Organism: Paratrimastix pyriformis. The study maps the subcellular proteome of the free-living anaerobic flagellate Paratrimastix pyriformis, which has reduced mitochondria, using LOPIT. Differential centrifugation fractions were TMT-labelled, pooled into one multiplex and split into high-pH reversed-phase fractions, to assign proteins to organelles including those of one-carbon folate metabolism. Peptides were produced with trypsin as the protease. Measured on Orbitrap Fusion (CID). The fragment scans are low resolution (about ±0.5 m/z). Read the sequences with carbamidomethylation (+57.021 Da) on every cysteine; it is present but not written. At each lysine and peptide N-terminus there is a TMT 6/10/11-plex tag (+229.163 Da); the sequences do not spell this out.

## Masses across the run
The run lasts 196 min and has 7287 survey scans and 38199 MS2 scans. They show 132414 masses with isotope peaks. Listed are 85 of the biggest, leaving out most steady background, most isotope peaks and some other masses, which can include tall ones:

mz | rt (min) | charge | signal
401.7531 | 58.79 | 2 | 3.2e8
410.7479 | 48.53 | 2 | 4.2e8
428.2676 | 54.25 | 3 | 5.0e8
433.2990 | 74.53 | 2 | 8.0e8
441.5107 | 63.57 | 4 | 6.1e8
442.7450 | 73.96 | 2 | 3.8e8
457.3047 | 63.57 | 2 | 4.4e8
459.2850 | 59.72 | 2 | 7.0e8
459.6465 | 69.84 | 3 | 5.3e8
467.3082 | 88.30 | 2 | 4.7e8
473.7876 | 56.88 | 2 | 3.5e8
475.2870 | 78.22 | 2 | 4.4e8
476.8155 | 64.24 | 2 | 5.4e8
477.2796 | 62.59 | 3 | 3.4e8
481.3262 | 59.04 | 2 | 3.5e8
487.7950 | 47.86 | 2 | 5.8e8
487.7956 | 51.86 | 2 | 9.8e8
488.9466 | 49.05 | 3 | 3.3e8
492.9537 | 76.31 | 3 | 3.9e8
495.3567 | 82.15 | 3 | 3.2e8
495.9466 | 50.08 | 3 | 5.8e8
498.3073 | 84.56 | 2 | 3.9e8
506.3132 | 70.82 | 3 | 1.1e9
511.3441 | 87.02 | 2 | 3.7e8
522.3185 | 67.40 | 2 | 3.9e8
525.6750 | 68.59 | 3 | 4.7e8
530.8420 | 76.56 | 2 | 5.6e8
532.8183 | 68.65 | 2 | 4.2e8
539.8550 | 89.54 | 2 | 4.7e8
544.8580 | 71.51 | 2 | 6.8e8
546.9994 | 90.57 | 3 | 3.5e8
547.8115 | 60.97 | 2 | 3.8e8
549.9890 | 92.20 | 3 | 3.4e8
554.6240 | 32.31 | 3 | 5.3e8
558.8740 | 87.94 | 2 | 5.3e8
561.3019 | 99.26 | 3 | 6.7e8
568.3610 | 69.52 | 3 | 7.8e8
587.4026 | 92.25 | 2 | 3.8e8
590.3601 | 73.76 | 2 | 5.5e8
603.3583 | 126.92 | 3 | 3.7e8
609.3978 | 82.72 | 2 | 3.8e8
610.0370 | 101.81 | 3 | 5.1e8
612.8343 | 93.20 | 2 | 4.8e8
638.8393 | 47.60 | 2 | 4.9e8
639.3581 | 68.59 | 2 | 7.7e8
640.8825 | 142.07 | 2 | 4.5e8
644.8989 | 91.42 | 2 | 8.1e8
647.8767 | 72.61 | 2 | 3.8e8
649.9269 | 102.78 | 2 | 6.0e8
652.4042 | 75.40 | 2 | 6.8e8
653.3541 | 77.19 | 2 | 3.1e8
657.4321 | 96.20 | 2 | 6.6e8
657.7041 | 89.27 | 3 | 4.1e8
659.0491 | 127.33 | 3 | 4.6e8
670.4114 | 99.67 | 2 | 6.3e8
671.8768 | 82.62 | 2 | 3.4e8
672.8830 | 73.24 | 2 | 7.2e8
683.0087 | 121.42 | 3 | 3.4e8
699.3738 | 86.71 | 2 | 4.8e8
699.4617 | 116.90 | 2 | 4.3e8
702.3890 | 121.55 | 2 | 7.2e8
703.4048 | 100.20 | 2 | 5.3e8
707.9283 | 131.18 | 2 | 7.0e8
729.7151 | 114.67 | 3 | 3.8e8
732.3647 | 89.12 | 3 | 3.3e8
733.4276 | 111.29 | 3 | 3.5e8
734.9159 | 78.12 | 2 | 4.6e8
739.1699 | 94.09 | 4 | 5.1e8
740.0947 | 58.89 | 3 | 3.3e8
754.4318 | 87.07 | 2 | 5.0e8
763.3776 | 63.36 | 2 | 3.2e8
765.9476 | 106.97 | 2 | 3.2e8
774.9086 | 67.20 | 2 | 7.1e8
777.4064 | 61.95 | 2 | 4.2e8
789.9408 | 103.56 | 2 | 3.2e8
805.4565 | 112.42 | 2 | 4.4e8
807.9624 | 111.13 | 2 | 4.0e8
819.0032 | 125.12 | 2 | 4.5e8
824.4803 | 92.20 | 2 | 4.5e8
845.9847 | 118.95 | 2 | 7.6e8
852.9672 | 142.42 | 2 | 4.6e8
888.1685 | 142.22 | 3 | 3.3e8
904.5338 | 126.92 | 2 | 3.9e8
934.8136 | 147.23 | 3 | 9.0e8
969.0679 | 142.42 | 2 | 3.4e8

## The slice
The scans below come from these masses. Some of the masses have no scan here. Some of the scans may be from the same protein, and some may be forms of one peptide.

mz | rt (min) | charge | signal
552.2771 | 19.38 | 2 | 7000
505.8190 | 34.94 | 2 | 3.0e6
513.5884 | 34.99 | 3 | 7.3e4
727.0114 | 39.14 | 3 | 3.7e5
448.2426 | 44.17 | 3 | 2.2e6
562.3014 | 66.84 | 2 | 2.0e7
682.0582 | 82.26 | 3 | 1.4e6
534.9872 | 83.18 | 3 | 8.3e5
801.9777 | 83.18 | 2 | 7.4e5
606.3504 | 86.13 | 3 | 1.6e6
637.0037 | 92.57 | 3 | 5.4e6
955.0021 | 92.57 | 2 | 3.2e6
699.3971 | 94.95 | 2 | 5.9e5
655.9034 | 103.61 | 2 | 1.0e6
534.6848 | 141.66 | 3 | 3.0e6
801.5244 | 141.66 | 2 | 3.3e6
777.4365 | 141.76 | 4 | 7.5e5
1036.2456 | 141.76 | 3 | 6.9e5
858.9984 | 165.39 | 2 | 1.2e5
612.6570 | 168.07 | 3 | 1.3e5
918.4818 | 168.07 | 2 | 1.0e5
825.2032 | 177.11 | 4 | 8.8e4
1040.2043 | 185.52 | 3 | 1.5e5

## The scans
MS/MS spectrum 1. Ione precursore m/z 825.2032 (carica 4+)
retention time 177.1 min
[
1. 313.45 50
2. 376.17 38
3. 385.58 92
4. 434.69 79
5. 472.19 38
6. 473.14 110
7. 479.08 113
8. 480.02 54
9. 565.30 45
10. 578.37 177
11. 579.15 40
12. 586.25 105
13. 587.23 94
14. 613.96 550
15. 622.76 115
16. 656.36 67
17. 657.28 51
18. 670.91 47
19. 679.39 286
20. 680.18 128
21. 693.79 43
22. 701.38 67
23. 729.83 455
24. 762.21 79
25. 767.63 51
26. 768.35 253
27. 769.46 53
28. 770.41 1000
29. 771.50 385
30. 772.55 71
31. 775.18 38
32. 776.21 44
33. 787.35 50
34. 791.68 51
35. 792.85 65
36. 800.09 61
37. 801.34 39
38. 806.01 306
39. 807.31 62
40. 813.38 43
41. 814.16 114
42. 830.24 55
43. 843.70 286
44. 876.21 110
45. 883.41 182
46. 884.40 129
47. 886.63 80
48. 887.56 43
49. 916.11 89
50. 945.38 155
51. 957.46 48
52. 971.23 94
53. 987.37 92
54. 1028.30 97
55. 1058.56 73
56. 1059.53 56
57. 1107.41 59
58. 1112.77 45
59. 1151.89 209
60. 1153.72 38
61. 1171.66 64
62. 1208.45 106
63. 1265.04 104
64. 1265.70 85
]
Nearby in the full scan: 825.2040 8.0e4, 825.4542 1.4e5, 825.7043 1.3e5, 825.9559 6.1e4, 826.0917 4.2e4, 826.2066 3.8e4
Ions assigned: nothing assigned
Ranking: unassigned

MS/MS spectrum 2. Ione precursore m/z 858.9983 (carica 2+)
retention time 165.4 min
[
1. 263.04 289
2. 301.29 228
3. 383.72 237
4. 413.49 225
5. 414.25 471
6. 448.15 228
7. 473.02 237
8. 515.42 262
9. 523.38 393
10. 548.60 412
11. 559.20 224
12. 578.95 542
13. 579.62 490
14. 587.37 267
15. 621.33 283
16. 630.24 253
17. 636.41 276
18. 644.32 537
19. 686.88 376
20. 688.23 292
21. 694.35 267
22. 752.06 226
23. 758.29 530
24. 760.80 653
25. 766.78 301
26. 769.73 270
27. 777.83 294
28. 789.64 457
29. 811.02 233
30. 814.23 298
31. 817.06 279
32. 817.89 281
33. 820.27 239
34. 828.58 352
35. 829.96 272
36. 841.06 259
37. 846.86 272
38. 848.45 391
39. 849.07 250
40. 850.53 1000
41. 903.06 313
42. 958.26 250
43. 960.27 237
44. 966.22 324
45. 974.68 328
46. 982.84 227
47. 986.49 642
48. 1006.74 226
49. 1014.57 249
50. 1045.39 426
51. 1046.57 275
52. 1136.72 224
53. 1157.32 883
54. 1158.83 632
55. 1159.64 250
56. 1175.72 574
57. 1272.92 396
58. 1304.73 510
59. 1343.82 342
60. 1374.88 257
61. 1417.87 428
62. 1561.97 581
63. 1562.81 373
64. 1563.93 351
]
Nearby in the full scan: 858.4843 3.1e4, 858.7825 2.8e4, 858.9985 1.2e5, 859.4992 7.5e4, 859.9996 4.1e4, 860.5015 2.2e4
Ions assigned:
y5 559.20
y8 960.27
b1 301.29
b2 414.25
b4 644.32
b7 1045.39
b8 1158.83
a3 515.42
b7 isotope 1046.57
b8 isotope 1159.64
Ranking:
1) AIETLCQLLASIR, probability 60%

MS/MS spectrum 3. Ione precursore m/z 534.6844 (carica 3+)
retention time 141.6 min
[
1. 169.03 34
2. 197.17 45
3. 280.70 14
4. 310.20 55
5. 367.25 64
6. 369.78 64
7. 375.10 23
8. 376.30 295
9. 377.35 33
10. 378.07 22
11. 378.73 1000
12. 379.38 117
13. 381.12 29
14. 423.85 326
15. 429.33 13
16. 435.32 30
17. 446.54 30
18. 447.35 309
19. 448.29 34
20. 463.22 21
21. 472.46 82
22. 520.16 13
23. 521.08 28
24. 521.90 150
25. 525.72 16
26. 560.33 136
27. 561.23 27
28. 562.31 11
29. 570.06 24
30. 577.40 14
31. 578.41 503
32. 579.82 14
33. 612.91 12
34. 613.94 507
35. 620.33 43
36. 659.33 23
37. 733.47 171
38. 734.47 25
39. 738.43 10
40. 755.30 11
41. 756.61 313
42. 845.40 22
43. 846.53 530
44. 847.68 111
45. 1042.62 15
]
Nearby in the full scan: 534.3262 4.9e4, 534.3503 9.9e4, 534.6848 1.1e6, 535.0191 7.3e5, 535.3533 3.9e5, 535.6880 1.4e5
Ions assigned:
y1 376.30
y2 447.35
y3 560.33
y5 756.61
y5^2+ 378.73
y6^2+ 435.32
b4 620.33
b5 733.47
b5^2+ 367.25
b6 846.53
b6^2+ 423.85
b7^2+ 472.46
b8 1042.62
b8^2+ 521.90
b9^2+ 578.41
b10^2+ 613.94
y5-H2O^2+ 369.78
b7-H2O^2+ 463.22
y1 isotope 377.35
y2 isotope 448.29
y3 isotope 561.23
b5 isotope 734.47
b6 isotope 847.68
Ranking:
1) TAAFLIPVLAK, probability 99%

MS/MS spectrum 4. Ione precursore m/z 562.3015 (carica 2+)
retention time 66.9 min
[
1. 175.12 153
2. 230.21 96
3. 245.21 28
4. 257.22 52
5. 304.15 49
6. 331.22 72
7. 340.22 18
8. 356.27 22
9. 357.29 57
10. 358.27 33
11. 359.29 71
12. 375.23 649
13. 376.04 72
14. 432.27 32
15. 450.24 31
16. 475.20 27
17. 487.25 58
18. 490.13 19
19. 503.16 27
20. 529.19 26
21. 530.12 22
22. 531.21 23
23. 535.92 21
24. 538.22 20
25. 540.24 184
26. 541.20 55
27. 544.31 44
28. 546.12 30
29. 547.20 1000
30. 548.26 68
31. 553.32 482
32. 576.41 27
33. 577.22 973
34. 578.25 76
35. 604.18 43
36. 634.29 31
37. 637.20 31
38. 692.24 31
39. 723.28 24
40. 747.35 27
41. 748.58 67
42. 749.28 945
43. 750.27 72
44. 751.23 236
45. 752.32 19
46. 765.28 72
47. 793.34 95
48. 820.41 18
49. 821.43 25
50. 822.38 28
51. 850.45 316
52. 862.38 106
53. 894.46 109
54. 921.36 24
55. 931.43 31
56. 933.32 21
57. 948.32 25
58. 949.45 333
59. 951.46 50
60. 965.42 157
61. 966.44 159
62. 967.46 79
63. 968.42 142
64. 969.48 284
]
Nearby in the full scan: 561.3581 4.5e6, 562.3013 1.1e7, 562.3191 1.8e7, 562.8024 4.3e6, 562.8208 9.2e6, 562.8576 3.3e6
Ions assigned:
y1 175.12
y3 375.23
y6 765.28
b1 359.29
b2 487.25
b3 634.29
b4 749.28
b5 862.38
b6 949.45
y3-H2O 357.29
y6-H2O 747.35
b6-H2O 931.43
a1 331.22
parent-H2O^2+ 553.32
y3 isotope 376.04
b4 isotope 750.27
Ranking:
1) EQFDLSR, probability 99%

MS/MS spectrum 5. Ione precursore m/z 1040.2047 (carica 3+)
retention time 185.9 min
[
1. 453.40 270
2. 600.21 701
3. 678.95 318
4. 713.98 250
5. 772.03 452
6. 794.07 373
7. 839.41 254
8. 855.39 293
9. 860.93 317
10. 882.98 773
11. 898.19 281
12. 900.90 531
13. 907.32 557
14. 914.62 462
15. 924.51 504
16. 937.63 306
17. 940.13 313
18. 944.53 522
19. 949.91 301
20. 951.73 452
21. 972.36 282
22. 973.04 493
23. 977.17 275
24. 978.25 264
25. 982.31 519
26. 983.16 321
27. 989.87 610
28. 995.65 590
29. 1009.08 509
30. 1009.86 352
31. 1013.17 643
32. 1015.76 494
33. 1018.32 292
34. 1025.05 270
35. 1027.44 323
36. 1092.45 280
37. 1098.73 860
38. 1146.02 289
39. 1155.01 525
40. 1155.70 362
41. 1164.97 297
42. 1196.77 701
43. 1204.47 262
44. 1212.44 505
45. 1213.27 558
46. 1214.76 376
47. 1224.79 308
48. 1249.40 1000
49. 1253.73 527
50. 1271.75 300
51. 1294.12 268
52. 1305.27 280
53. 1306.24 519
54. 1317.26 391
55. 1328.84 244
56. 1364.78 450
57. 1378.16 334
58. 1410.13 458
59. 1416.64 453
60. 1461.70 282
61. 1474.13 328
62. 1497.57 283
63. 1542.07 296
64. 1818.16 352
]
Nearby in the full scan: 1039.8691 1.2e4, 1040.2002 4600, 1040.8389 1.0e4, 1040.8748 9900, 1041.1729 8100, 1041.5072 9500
Ions assigned: nothing assigned
Ranking: no peptide assigned

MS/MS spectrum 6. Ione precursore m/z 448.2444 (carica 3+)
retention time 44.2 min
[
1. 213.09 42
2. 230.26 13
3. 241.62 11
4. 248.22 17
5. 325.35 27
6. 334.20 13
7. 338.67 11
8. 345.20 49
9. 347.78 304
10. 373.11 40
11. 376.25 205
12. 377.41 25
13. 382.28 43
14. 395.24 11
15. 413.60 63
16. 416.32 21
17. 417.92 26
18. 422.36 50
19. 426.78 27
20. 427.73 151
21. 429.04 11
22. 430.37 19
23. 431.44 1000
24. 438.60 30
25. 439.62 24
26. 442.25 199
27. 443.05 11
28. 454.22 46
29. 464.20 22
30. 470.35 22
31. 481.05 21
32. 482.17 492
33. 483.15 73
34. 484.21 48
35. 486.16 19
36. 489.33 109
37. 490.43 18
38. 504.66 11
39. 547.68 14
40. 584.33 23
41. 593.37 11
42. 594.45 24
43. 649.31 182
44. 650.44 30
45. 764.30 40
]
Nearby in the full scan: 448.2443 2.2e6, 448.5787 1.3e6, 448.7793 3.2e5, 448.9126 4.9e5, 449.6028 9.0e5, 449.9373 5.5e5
Ions assigned:
y1 376.25
y2 489.33
y3 649.31
y4 764.30
y5^2+ 431.44
b1 345.20
b2 482.17
b4^2+ 347.78
b5^2+ 427.73
b2-H2O 464.20
a2 454.22
parent-H2O^3+ 442.25
y1 isotope 377.41
b2 isotope 483.15
y2 isotope 490.43
y3 isotope 650.44
Ranking:
1) DHPDCLK, probability 99%

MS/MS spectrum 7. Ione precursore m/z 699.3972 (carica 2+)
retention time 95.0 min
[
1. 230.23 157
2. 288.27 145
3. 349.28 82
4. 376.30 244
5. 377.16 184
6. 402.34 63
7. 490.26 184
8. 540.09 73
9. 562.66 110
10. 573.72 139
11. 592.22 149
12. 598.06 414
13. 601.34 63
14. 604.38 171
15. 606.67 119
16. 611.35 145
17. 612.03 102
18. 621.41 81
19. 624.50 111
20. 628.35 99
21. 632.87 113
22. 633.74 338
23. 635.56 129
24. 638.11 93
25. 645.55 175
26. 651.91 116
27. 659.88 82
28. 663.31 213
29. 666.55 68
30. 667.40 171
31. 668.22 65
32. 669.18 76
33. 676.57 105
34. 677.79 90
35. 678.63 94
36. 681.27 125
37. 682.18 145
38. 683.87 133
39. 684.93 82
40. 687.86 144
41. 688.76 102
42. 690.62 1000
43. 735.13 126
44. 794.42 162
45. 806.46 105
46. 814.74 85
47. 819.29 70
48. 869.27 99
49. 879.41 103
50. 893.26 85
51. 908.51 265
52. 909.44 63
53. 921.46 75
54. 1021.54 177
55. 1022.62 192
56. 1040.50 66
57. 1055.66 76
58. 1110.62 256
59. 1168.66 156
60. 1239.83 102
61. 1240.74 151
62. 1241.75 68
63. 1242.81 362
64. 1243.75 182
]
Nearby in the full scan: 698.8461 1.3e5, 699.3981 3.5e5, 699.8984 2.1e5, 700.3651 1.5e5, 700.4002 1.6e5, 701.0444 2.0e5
Ions assigned:
y1 376.30
y3 592.22
y4 663.31
y5 794.42
y6 908.51
y7 1021.54
b2 490.26
b3 604.38
b5 806.46
b7 1022.62
a1 349.28
parent-H2O^2+ 690.62
y6 isotope 909.44
Ranking:
1) FLNMASEK, probability 99%

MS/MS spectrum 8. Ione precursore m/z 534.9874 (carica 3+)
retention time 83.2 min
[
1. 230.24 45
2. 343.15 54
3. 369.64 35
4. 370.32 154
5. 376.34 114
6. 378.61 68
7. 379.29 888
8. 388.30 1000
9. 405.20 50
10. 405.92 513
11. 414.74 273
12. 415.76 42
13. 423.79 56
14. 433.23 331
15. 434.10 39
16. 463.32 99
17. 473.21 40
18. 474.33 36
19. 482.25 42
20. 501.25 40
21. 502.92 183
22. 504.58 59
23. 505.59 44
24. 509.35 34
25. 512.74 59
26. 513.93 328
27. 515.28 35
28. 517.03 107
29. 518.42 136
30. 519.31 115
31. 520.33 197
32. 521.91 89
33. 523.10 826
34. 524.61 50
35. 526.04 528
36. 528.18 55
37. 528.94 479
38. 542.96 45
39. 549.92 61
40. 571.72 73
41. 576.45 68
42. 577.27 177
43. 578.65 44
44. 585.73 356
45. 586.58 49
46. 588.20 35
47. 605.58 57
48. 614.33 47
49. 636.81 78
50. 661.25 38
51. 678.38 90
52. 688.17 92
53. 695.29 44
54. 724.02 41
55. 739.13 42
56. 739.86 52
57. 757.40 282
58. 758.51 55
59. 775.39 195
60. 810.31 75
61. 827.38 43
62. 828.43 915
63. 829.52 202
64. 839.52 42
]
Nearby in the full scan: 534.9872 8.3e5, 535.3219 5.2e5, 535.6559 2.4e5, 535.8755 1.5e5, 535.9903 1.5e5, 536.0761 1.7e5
Ions assigned:
y1 376.34
y2 433.23
y3 520.33
y4 577.27
y5 678.38
y6 775.39
y6^2+ 388.30
y7^2+ 423.79
b5 757.40
b6 828.43
b7^2+ 463.32
b8^2+ 513.93
b10^2+ 585.73
b6-H2O^2+ 405.92
b5^2+ or y6-H2O^2+ 379.29
b6^2+ or y7-H2O^2+ 414.74
parent-H2O^3+ 528.94
y2 isotope 434.10
b5 isotope 758.51
b6 isotope 829.52
Ranking:
1) ELLATAPTGSGK, probability 99%

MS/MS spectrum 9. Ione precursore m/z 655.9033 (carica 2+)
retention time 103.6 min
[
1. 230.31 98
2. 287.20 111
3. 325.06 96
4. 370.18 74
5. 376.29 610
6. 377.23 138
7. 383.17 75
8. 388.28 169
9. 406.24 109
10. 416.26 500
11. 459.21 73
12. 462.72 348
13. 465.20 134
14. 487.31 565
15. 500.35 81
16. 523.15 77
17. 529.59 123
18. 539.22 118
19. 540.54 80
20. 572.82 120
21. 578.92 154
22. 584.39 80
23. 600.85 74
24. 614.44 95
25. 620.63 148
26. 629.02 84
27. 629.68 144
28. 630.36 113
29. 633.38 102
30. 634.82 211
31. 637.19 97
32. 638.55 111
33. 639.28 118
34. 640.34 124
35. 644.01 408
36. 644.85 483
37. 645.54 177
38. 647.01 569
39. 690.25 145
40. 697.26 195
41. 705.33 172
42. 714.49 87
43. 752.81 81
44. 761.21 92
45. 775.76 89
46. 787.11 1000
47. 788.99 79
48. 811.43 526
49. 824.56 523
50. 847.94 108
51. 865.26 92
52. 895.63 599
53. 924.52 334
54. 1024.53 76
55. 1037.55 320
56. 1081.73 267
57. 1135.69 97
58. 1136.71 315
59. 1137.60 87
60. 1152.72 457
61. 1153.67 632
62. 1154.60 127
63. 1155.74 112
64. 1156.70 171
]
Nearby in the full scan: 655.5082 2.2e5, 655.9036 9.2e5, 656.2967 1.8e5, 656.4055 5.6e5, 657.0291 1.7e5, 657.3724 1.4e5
Ions assigned:
y4 500.35
y5 614.44
y7 824.56
y8 895.63
y9 1024.53
b1 287.20
b2 416.26
b3 487.31
b4 584.39
b6 811.43
b7 924.52
b8 1037.55
b9 1136.71
y3-NH3 370.18
a2 388.28
a3 459.21
parent-H2O^2+ 647.01
b9 isotope 1137.60
Ranking:
1) GEAPINLLVR, probability 99%

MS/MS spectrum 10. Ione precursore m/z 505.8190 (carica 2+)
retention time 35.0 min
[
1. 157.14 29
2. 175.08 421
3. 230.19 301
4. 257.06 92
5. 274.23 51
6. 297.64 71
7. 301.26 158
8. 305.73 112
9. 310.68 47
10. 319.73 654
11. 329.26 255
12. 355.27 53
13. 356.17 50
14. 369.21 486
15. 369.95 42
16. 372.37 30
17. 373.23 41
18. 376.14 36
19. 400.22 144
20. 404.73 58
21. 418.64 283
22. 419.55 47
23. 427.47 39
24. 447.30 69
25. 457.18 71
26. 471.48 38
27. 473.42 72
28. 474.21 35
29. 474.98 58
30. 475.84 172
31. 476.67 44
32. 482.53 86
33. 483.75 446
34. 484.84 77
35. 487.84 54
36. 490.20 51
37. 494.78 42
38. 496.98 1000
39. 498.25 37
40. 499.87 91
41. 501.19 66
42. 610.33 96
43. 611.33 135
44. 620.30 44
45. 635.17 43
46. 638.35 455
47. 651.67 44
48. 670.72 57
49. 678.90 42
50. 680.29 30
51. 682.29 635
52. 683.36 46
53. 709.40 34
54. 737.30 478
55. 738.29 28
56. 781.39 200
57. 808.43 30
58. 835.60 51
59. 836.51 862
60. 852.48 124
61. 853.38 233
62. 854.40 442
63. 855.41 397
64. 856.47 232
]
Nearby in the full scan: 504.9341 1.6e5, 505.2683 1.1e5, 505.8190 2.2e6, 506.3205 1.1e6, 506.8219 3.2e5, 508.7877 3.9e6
Ions assigned:
y1 175.08
y2 274.23
y3 373.23
y5 611.33
y6 682.29
b1 329.26
b2 400.22
b4 638.35
b4^2+ 319.73
b5 737.30
b5^2+ 369.21
b6 836.51
b6^2+ 418.64
y1-H2O 157.14
y2-NH3 257.06
y3-H2O 355.27
b4-H2O 620.30
a1 301.26
a4 610.33
a5 709.40
parent-H2O^2+ 496.98
y6 isotope 683.36
b5 isotope 738.29
Ranking:
1) VATHVVR, probability 99%

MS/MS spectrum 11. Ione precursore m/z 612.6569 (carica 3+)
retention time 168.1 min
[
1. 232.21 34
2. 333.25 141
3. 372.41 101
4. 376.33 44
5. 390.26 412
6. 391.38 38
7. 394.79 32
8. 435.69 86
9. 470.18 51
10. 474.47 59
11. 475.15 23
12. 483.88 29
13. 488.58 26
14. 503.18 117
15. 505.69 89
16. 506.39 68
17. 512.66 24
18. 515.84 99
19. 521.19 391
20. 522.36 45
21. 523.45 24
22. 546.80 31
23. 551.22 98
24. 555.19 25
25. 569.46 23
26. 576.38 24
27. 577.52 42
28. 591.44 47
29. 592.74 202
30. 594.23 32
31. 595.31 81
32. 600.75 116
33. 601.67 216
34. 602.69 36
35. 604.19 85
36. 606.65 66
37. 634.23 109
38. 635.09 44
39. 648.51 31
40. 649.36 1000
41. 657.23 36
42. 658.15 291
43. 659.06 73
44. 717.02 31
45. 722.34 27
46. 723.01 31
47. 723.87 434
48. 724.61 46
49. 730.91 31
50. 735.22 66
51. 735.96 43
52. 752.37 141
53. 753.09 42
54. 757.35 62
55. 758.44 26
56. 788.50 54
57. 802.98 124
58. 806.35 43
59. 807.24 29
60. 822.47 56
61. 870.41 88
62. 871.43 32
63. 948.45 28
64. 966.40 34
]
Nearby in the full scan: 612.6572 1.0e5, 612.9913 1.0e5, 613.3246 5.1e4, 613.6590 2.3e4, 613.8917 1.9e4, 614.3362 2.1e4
Ions assigned:
y2 232.21
y3 333.25
y4 390.26
y5 521.19
y6 634.23
y7 735.22
y8 806.35
y9 966.40
y9^2+ 483.88
b5 757.35
b6 870.41
b6^2+ 435.69
b7^2+ 515.84
b8^2+ 551.22
b9^2+ 601.67
b10^2+ 658.15
b11^2+ 723.87
b12^2+ 752.37
b13^2+ 802.98
y5-H2O 503.18
b9-H2O^2+ 592.74
b10-H2O^2+ 649.36
y4 isotope 391.38
y5 isotope 522.36
y6 isotope 635.09
b5 isotope 758.44
y8 isotope 807.24
b6 isotope 871.43
Ranking:
1) DLIDALCATLMGTGR, probability 99%

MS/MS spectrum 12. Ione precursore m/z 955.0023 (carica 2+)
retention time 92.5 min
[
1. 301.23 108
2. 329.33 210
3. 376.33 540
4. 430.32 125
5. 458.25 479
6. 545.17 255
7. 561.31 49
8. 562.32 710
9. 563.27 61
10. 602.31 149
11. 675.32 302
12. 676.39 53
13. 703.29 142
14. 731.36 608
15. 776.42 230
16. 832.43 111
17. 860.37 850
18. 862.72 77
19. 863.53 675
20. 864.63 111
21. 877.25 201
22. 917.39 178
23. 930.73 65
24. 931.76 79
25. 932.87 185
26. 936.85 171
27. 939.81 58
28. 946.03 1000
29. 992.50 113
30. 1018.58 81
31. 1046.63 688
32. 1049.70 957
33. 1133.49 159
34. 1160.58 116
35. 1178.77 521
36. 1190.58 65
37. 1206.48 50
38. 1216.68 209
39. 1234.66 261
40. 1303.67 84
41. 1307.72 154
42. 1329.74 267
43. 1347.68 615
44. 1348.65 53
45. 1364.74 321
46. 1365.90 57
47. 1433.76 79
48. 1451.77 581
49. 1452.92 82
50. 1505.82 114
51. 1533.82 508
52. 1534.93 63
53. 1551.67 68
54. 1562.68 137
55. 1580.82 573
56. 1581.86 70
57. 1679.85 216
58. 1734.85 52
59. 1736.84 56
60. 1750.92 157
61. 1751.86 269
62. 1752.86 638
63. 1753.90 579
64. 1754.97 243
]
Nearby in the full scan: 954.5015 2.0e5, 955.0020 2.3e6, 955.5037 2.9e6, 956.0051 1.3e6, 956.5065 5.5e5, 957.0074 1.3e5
Ions assigned:
y1 376.33
y2 562.32
y3 675.32
y4 776.42
y5 863.53
y6 992.50
y7 1049.70
y8 1178.77
y9 1307.72
y10 1364.74
y11 1451.77
y12 1580.82
b1 329.33
b2 458.25
b3 545.17
b4 602.31
b5 731.36
b6 860.37
b7 917.39
b8 1046.63
b9 1133.49
b10 1234.66
b11 1347.68
b12 1533.82
y8-H2O 1160.58
y11-H2O 1433.76
y12-H2O 1562.68
b10-H2O 1216.68
b11-H2O 1329.74
a1 301.23
a2 430.32
a5 703.29
a6 832.43
a8 1018.58
a10 1206.48
a12 1505.82
parent-H2O^2+ 946.03
y2 isotope 563.27
y3 isotope 676.39
y5 isotope 864.63
b11 isotope 1348.65
y10 isotope 1365.90
y11 isotope 1452.92
b12 isotope 1534.93
y12 isotope 1581.86
Ranking:
1) VESGEEGESTLWK, probability 99%

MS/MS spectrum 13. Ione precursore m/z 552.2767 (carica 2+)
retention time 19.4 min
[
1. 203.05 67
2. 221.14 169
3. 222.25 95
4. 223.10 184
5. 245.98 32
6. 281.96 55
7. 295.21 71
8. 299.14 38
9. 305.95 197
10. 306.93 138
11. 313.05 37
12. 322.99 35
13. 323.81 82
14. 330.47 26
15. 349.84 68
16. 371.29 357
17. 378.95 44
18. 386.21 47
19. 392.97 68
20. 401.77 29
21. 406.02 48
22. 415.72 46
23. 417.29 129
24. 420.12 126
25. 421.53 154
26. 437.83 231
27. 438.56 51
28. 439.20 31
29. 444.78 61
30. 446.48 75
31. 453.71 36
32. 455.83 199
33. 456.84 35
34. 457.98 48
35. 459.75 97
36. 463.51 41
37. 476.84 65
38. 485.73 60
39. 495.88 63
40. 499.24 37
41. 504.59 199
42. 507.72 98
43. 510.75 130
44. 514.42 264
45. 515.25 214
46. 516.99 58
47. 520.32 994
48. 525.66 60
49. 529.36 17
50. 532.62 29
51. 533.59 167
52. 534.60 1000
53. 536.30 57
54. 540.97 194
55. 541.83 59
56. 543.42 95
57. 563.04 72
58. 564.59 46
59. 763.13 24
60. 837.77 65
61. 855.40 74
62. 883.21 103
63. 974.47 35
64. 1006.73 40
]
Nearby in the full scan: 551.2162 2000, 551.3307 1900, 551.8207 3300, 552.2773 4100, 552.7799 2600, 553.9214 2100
Ions assigned: nothing assigned
Ranking: no reliable match

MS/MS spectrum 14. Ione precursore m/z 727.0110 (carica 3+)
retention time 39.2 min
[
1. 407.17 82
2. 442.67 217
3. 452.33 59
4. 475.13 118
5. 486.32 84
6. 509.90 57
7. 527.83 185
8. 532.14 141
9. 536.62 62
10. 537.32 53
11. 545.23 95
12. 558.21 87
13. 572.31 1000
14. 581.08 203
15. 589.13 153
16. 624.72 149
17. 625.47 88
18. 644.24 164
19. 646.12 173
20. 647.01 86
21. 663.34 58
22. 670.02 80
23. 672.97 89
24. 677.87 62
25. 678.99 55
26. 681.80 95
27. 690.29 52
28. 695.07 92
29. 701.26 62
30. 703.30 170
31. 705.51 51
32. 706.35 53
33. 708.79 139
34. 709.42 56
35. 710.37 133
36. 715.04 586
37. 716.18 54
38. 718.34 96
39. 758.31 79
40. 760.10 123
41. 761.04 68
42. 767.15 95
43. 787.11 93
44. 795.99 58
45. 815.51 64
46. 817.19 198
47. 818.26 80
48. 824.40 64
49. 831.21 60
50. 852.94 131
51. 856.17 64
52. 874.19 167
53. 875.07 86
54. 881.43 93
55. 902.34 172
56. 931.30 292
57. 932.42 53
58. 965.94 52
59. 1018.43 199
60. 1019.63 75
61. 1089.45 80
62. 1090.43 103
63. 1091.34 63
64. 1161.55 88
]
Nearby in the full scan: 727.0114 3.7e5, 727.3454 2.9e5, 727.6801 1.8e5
Ions assigned:
y5 475.13
y6 532.14
y7 589.13
y8 646.12
y9 703.30
y10 760.10
y11 817.19
y12 874.19
y13 931.30
y14 1018.43
y15 1089.45
y15^2+ 545.23
b4 558.21
b7 831.21
b8 902.34
b10 1090.43
b11 1161.55
b12^2+ 624.72
b14^2+ 681.80
b15^2+ 710.37
b17^2+ 767.15
b18^2+ 795.99
b19^2+ 824.40
b20^2+ 852.94
b21^2+ 881.43
b13-H2O^2+ 644.24
b15-H2O^2+ 701.26
b17-H2O^2+ 758.31
y8 isotope 647.01
y10 isotope 761.04
y11 isotope 818.26
y12 isotope 875.07
y13 isotope 932.42
b10 isotope 1091.34
Ranking:
1) GAEATATASTASGGGGGGGGGGEGR, probability 99%

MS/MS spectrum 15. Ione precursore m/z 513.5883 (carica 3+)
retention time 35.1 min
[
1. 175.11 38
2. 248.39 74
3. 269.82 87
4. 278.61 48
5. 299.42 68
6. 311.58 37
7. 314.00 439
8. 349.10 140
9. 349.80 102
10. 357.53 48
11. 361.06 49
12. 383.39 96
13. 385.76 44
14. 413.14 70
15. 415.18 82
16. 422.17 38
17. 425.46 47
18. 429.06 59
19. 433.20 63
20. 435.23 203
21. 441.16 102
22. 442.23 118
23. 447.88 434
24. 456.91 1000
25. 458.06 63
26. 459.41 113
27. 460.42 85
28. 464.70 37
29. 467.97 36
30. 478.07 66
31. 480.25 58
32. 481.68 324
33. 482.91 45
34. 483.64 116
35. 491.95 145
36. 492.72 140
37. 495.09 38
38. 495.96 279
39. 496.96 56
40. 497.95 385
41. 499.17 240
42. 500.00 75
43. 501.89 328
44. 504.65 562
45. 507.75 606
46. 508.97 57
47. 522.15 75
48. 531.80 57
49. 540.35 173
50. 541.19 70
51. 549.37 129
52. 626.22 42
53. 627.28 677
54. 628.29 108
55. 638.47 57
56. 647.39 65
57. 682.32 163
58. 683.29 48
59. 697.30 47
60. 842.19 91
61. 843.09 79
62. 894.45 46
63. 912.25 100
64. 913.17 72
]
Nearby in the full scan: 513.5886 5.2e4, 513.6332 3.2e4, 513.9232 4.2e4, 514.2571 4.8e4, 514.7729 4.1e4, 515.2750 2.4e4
Ions assigned:
y4 495.96
y7 842.19
y8^2+ 456.91
b1 361.06
b2 497.95
b3 626.22
b3^2+ 314.00
b4 697.30
b4^2+ 349.10
b5^2+ 429.06
b6^2+ 464.70
b7^2+ 522.15
y4-H2O 478.07
parent-H2O^3+ 507.75
y4 isotope 496.96
Ranking:
1) MHQACADLHAR, probability 99%

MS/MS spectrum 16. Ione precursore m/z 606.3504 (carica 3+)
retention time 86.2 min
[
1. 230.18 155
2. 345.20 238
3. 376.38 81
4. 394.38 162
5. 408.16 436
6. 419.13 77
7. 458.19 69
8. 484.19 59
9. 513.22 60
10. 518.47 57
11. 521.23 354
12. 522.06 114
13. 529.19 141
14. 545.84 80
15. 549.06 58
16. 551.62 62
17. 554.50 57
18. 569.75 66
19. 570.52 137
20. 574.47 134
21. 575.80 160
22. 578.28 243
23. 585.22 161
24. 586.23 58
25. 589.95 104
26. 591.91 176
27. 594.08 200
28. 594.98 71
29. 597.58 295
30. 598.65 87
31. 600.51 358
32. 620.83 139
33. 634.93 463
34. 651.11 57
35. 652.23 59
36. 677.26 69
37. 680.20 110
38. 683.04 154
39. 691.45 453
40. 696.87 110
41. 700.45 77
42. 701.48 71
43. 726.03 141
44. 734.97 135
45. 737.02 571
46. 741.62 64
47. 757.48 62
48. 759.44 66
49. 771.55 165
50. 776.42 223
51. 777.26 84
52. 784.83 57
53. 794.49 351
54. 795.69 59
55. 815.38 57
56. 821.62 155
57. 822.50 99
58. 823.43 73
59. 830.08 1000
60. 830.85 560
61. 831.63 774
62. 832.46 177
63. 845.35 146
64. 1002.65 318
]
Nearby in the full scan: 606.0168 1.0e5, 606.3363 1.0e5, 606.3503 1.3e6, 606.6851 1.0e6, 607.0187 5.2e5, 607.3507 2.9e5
Ions assigned:
y6 776.42
y8 1002.65
y9^2+ 680.20
y10^2+ 737.02
b1 345.20
b2 458.19
b3 815.38
b3^2+ 408.16
b5^2+ 521.23
b6^2+ 578.28
b7^2+ 634.93
b8^2+ 691.45
b9^2+ 771.55
y3-NH3 419.13
parent-H2O^3+ 600.51
y6 isotope 777.26
Ranking:
1) DIKPENLLCTR, probability 99%

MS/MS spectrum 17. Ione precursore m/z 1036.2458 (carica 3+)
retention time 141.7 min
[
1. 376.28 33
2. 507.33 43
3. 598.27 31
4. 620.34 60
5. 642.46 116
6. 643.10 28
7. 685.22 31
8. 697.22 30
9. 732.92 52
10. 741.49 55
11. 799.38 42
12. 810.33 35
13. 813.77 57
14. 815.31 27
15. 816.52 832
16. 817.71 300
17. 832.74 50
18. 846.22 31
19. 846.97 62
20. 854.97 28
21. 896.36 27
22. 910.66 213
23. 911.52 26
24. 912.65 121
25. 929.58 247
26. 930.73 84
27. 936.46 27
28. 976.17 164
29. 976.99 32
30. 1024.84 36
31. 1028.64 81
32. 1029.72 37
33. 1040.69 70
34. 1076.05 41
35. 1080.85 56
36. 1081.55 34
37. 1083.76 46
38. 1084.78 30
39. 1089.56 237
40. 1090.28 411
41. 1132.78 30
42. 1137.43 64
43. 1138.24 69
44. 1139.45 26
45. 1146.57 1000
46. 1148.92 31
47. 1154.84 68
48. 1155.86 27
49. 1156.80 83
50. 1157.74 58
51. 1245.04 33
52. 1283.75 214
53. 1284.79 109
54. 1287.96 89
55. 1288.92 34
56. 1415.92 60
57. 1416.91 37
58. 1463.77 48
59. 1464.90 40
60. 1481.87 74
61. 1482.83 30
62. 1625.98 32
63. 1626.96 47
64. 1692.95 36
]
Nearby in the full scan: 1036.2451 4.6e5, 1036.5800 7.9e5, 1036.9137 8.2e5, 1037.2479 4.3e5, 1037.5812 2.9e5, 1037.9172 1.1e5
Ions assigned:
y1 376.28
y2 507.33
y3 620.34
y5 816.52
y6 929.58
y7 1028.64
y8 1156.80
y9 1287.96
y10 1415.92
y12 1625.98
y12^2+ 813.77
b5 799.38
b6 936.46
b7 1083.76
b9 1283.75
b9^2+ 642.46
b11 1481.87
b11^2+ 741.49
b14^2+ 910.66
b15^2+ 976.17
b17^2+ 1089.56
b18^2+ 1146.57
y14^2+ or y6-NH3 912.65
y5 isotope 817.71
y6 isotope 930.73
y7 isotope 1029.72
b7 isotope 1084.78
y8 isotope 1157.74
b9 isotope 1284.79
y9 isotope 1288.92
y10 isotope 1416.91
b11 isotope 1482.83
Ranking:
1) VLNENHFAEPTPIQMQVIPVLMK, probability 99%

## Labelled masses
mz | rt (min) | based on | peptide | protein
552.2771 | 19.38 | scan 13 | unknown | -
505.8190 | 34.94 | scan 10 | VATHVVR | RanBD1 domain-containing protein (A0ABQ8UEI1)
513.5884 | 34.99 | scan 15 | MHQACADLHAR | non-specific serine/threonine protein kinase (A0ABQ8UV66)
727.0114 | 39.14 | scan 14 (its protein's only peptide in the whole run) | GAEATATASTASGGGGGGGGGGEGR | Transcription initiation factor TFIIE subunit alpha (A0ABQ8UR18) (rests on one peptide)
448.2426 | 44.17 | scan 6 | DHPDCLK | RNA helicase (A0ABQ8U823)
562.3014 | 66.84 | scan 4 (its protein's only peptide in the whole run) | EQFDLSR | Signal peptidase complex subunit 3 (A0ABQ8UBW0) (rests on one peptide)
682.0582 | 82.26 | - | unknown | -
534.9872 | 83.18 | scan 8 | ELLATAPTGSGK | RNA helicase (A0ABQ8U823)
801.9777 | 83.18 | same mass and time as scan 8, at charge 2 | ELLATAPTGSGK | RNA helicase (A0ABQ8U823)
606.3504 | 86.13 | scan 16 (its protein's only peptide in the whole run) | DIKPENLLCTR | Serine/threonine-protein kinase MAK (A0ABQ8UGL0) (rests on one peptide)
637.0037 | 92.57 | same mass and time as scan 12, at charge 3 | VESGEEGESTLWK | RanBD1 domain-containing protein (A0ABQ8UEI1)
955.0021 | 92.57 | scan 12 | VESGEEGESTLWK | RanBD1 domain-containing protein (A0ABQ8UEI1)
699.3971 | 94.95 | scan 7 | FLNMASEK | non-specific serine/threonine protein kinase (A0ABQ8UV66)
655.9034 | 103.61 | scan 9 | GEAPINLLVR | Inositol 1 (A0ABQ8UZI5)
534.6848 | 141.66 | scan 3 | TAAFLIPVLAK | RNA helicase (A0ABQ8U823)
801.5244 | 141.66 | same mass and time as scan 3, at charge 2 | TAAFLIPVLAK | RNA helicase (A0ABQ8U823)
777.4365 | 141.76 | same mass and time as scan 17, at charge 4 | VLNENHFAEPTPIQMQVIPVLMK | RNA helicase (A0ABQ8U823)
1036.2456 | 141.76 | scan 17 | VLNENHFAEPTPIQMQVIPVLMK | RNA helicase (A0ABQ8U823)
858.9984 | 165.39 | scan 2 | AIETLCQLLASIR (uncertain) | non-specific serine/threonine protein kinase (A0ABQ8UV66), if the peptide is right
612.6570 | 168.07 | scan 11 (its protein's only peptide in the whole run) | DLIDALCATLMGTGR | Dilute domain-containing protein (A0ABQ8UQE2) (rests on one peptide)
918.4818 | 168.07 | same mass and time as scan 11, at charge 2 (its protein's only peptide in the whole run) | DLIDALCATLMGTGR | Dilute domain-containing protein (A0ABQ8UQE2) (rests on one peptide)
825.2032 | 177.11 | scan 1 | unknown | -
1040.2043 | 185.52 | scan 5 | unknown | -

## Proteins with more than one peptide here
- Scans 3, 6, 8 and 17: 4 peptides of RNA helicase (PAPYR_12712, A0ABQ8U823). These scans cover residues 120-142, 145-167 and 241-247 of its 730 residues.
- Scans 7 and 15: 2 peptides of non-specific serine/threonine protein kinase (PAPYR_2019, A0ABQ8UV66). These scans cover residues 717-724 and 1635-1645 of its 1896 residues. Scan 2 may belong here too.
- Scans 10 and 12: 2 peptides of RanBD1 domain-containing protein (PAPYR_7773, A0ABQ8UEI1). These scans cover residues 313-325 and 438-444 of its 474 residues.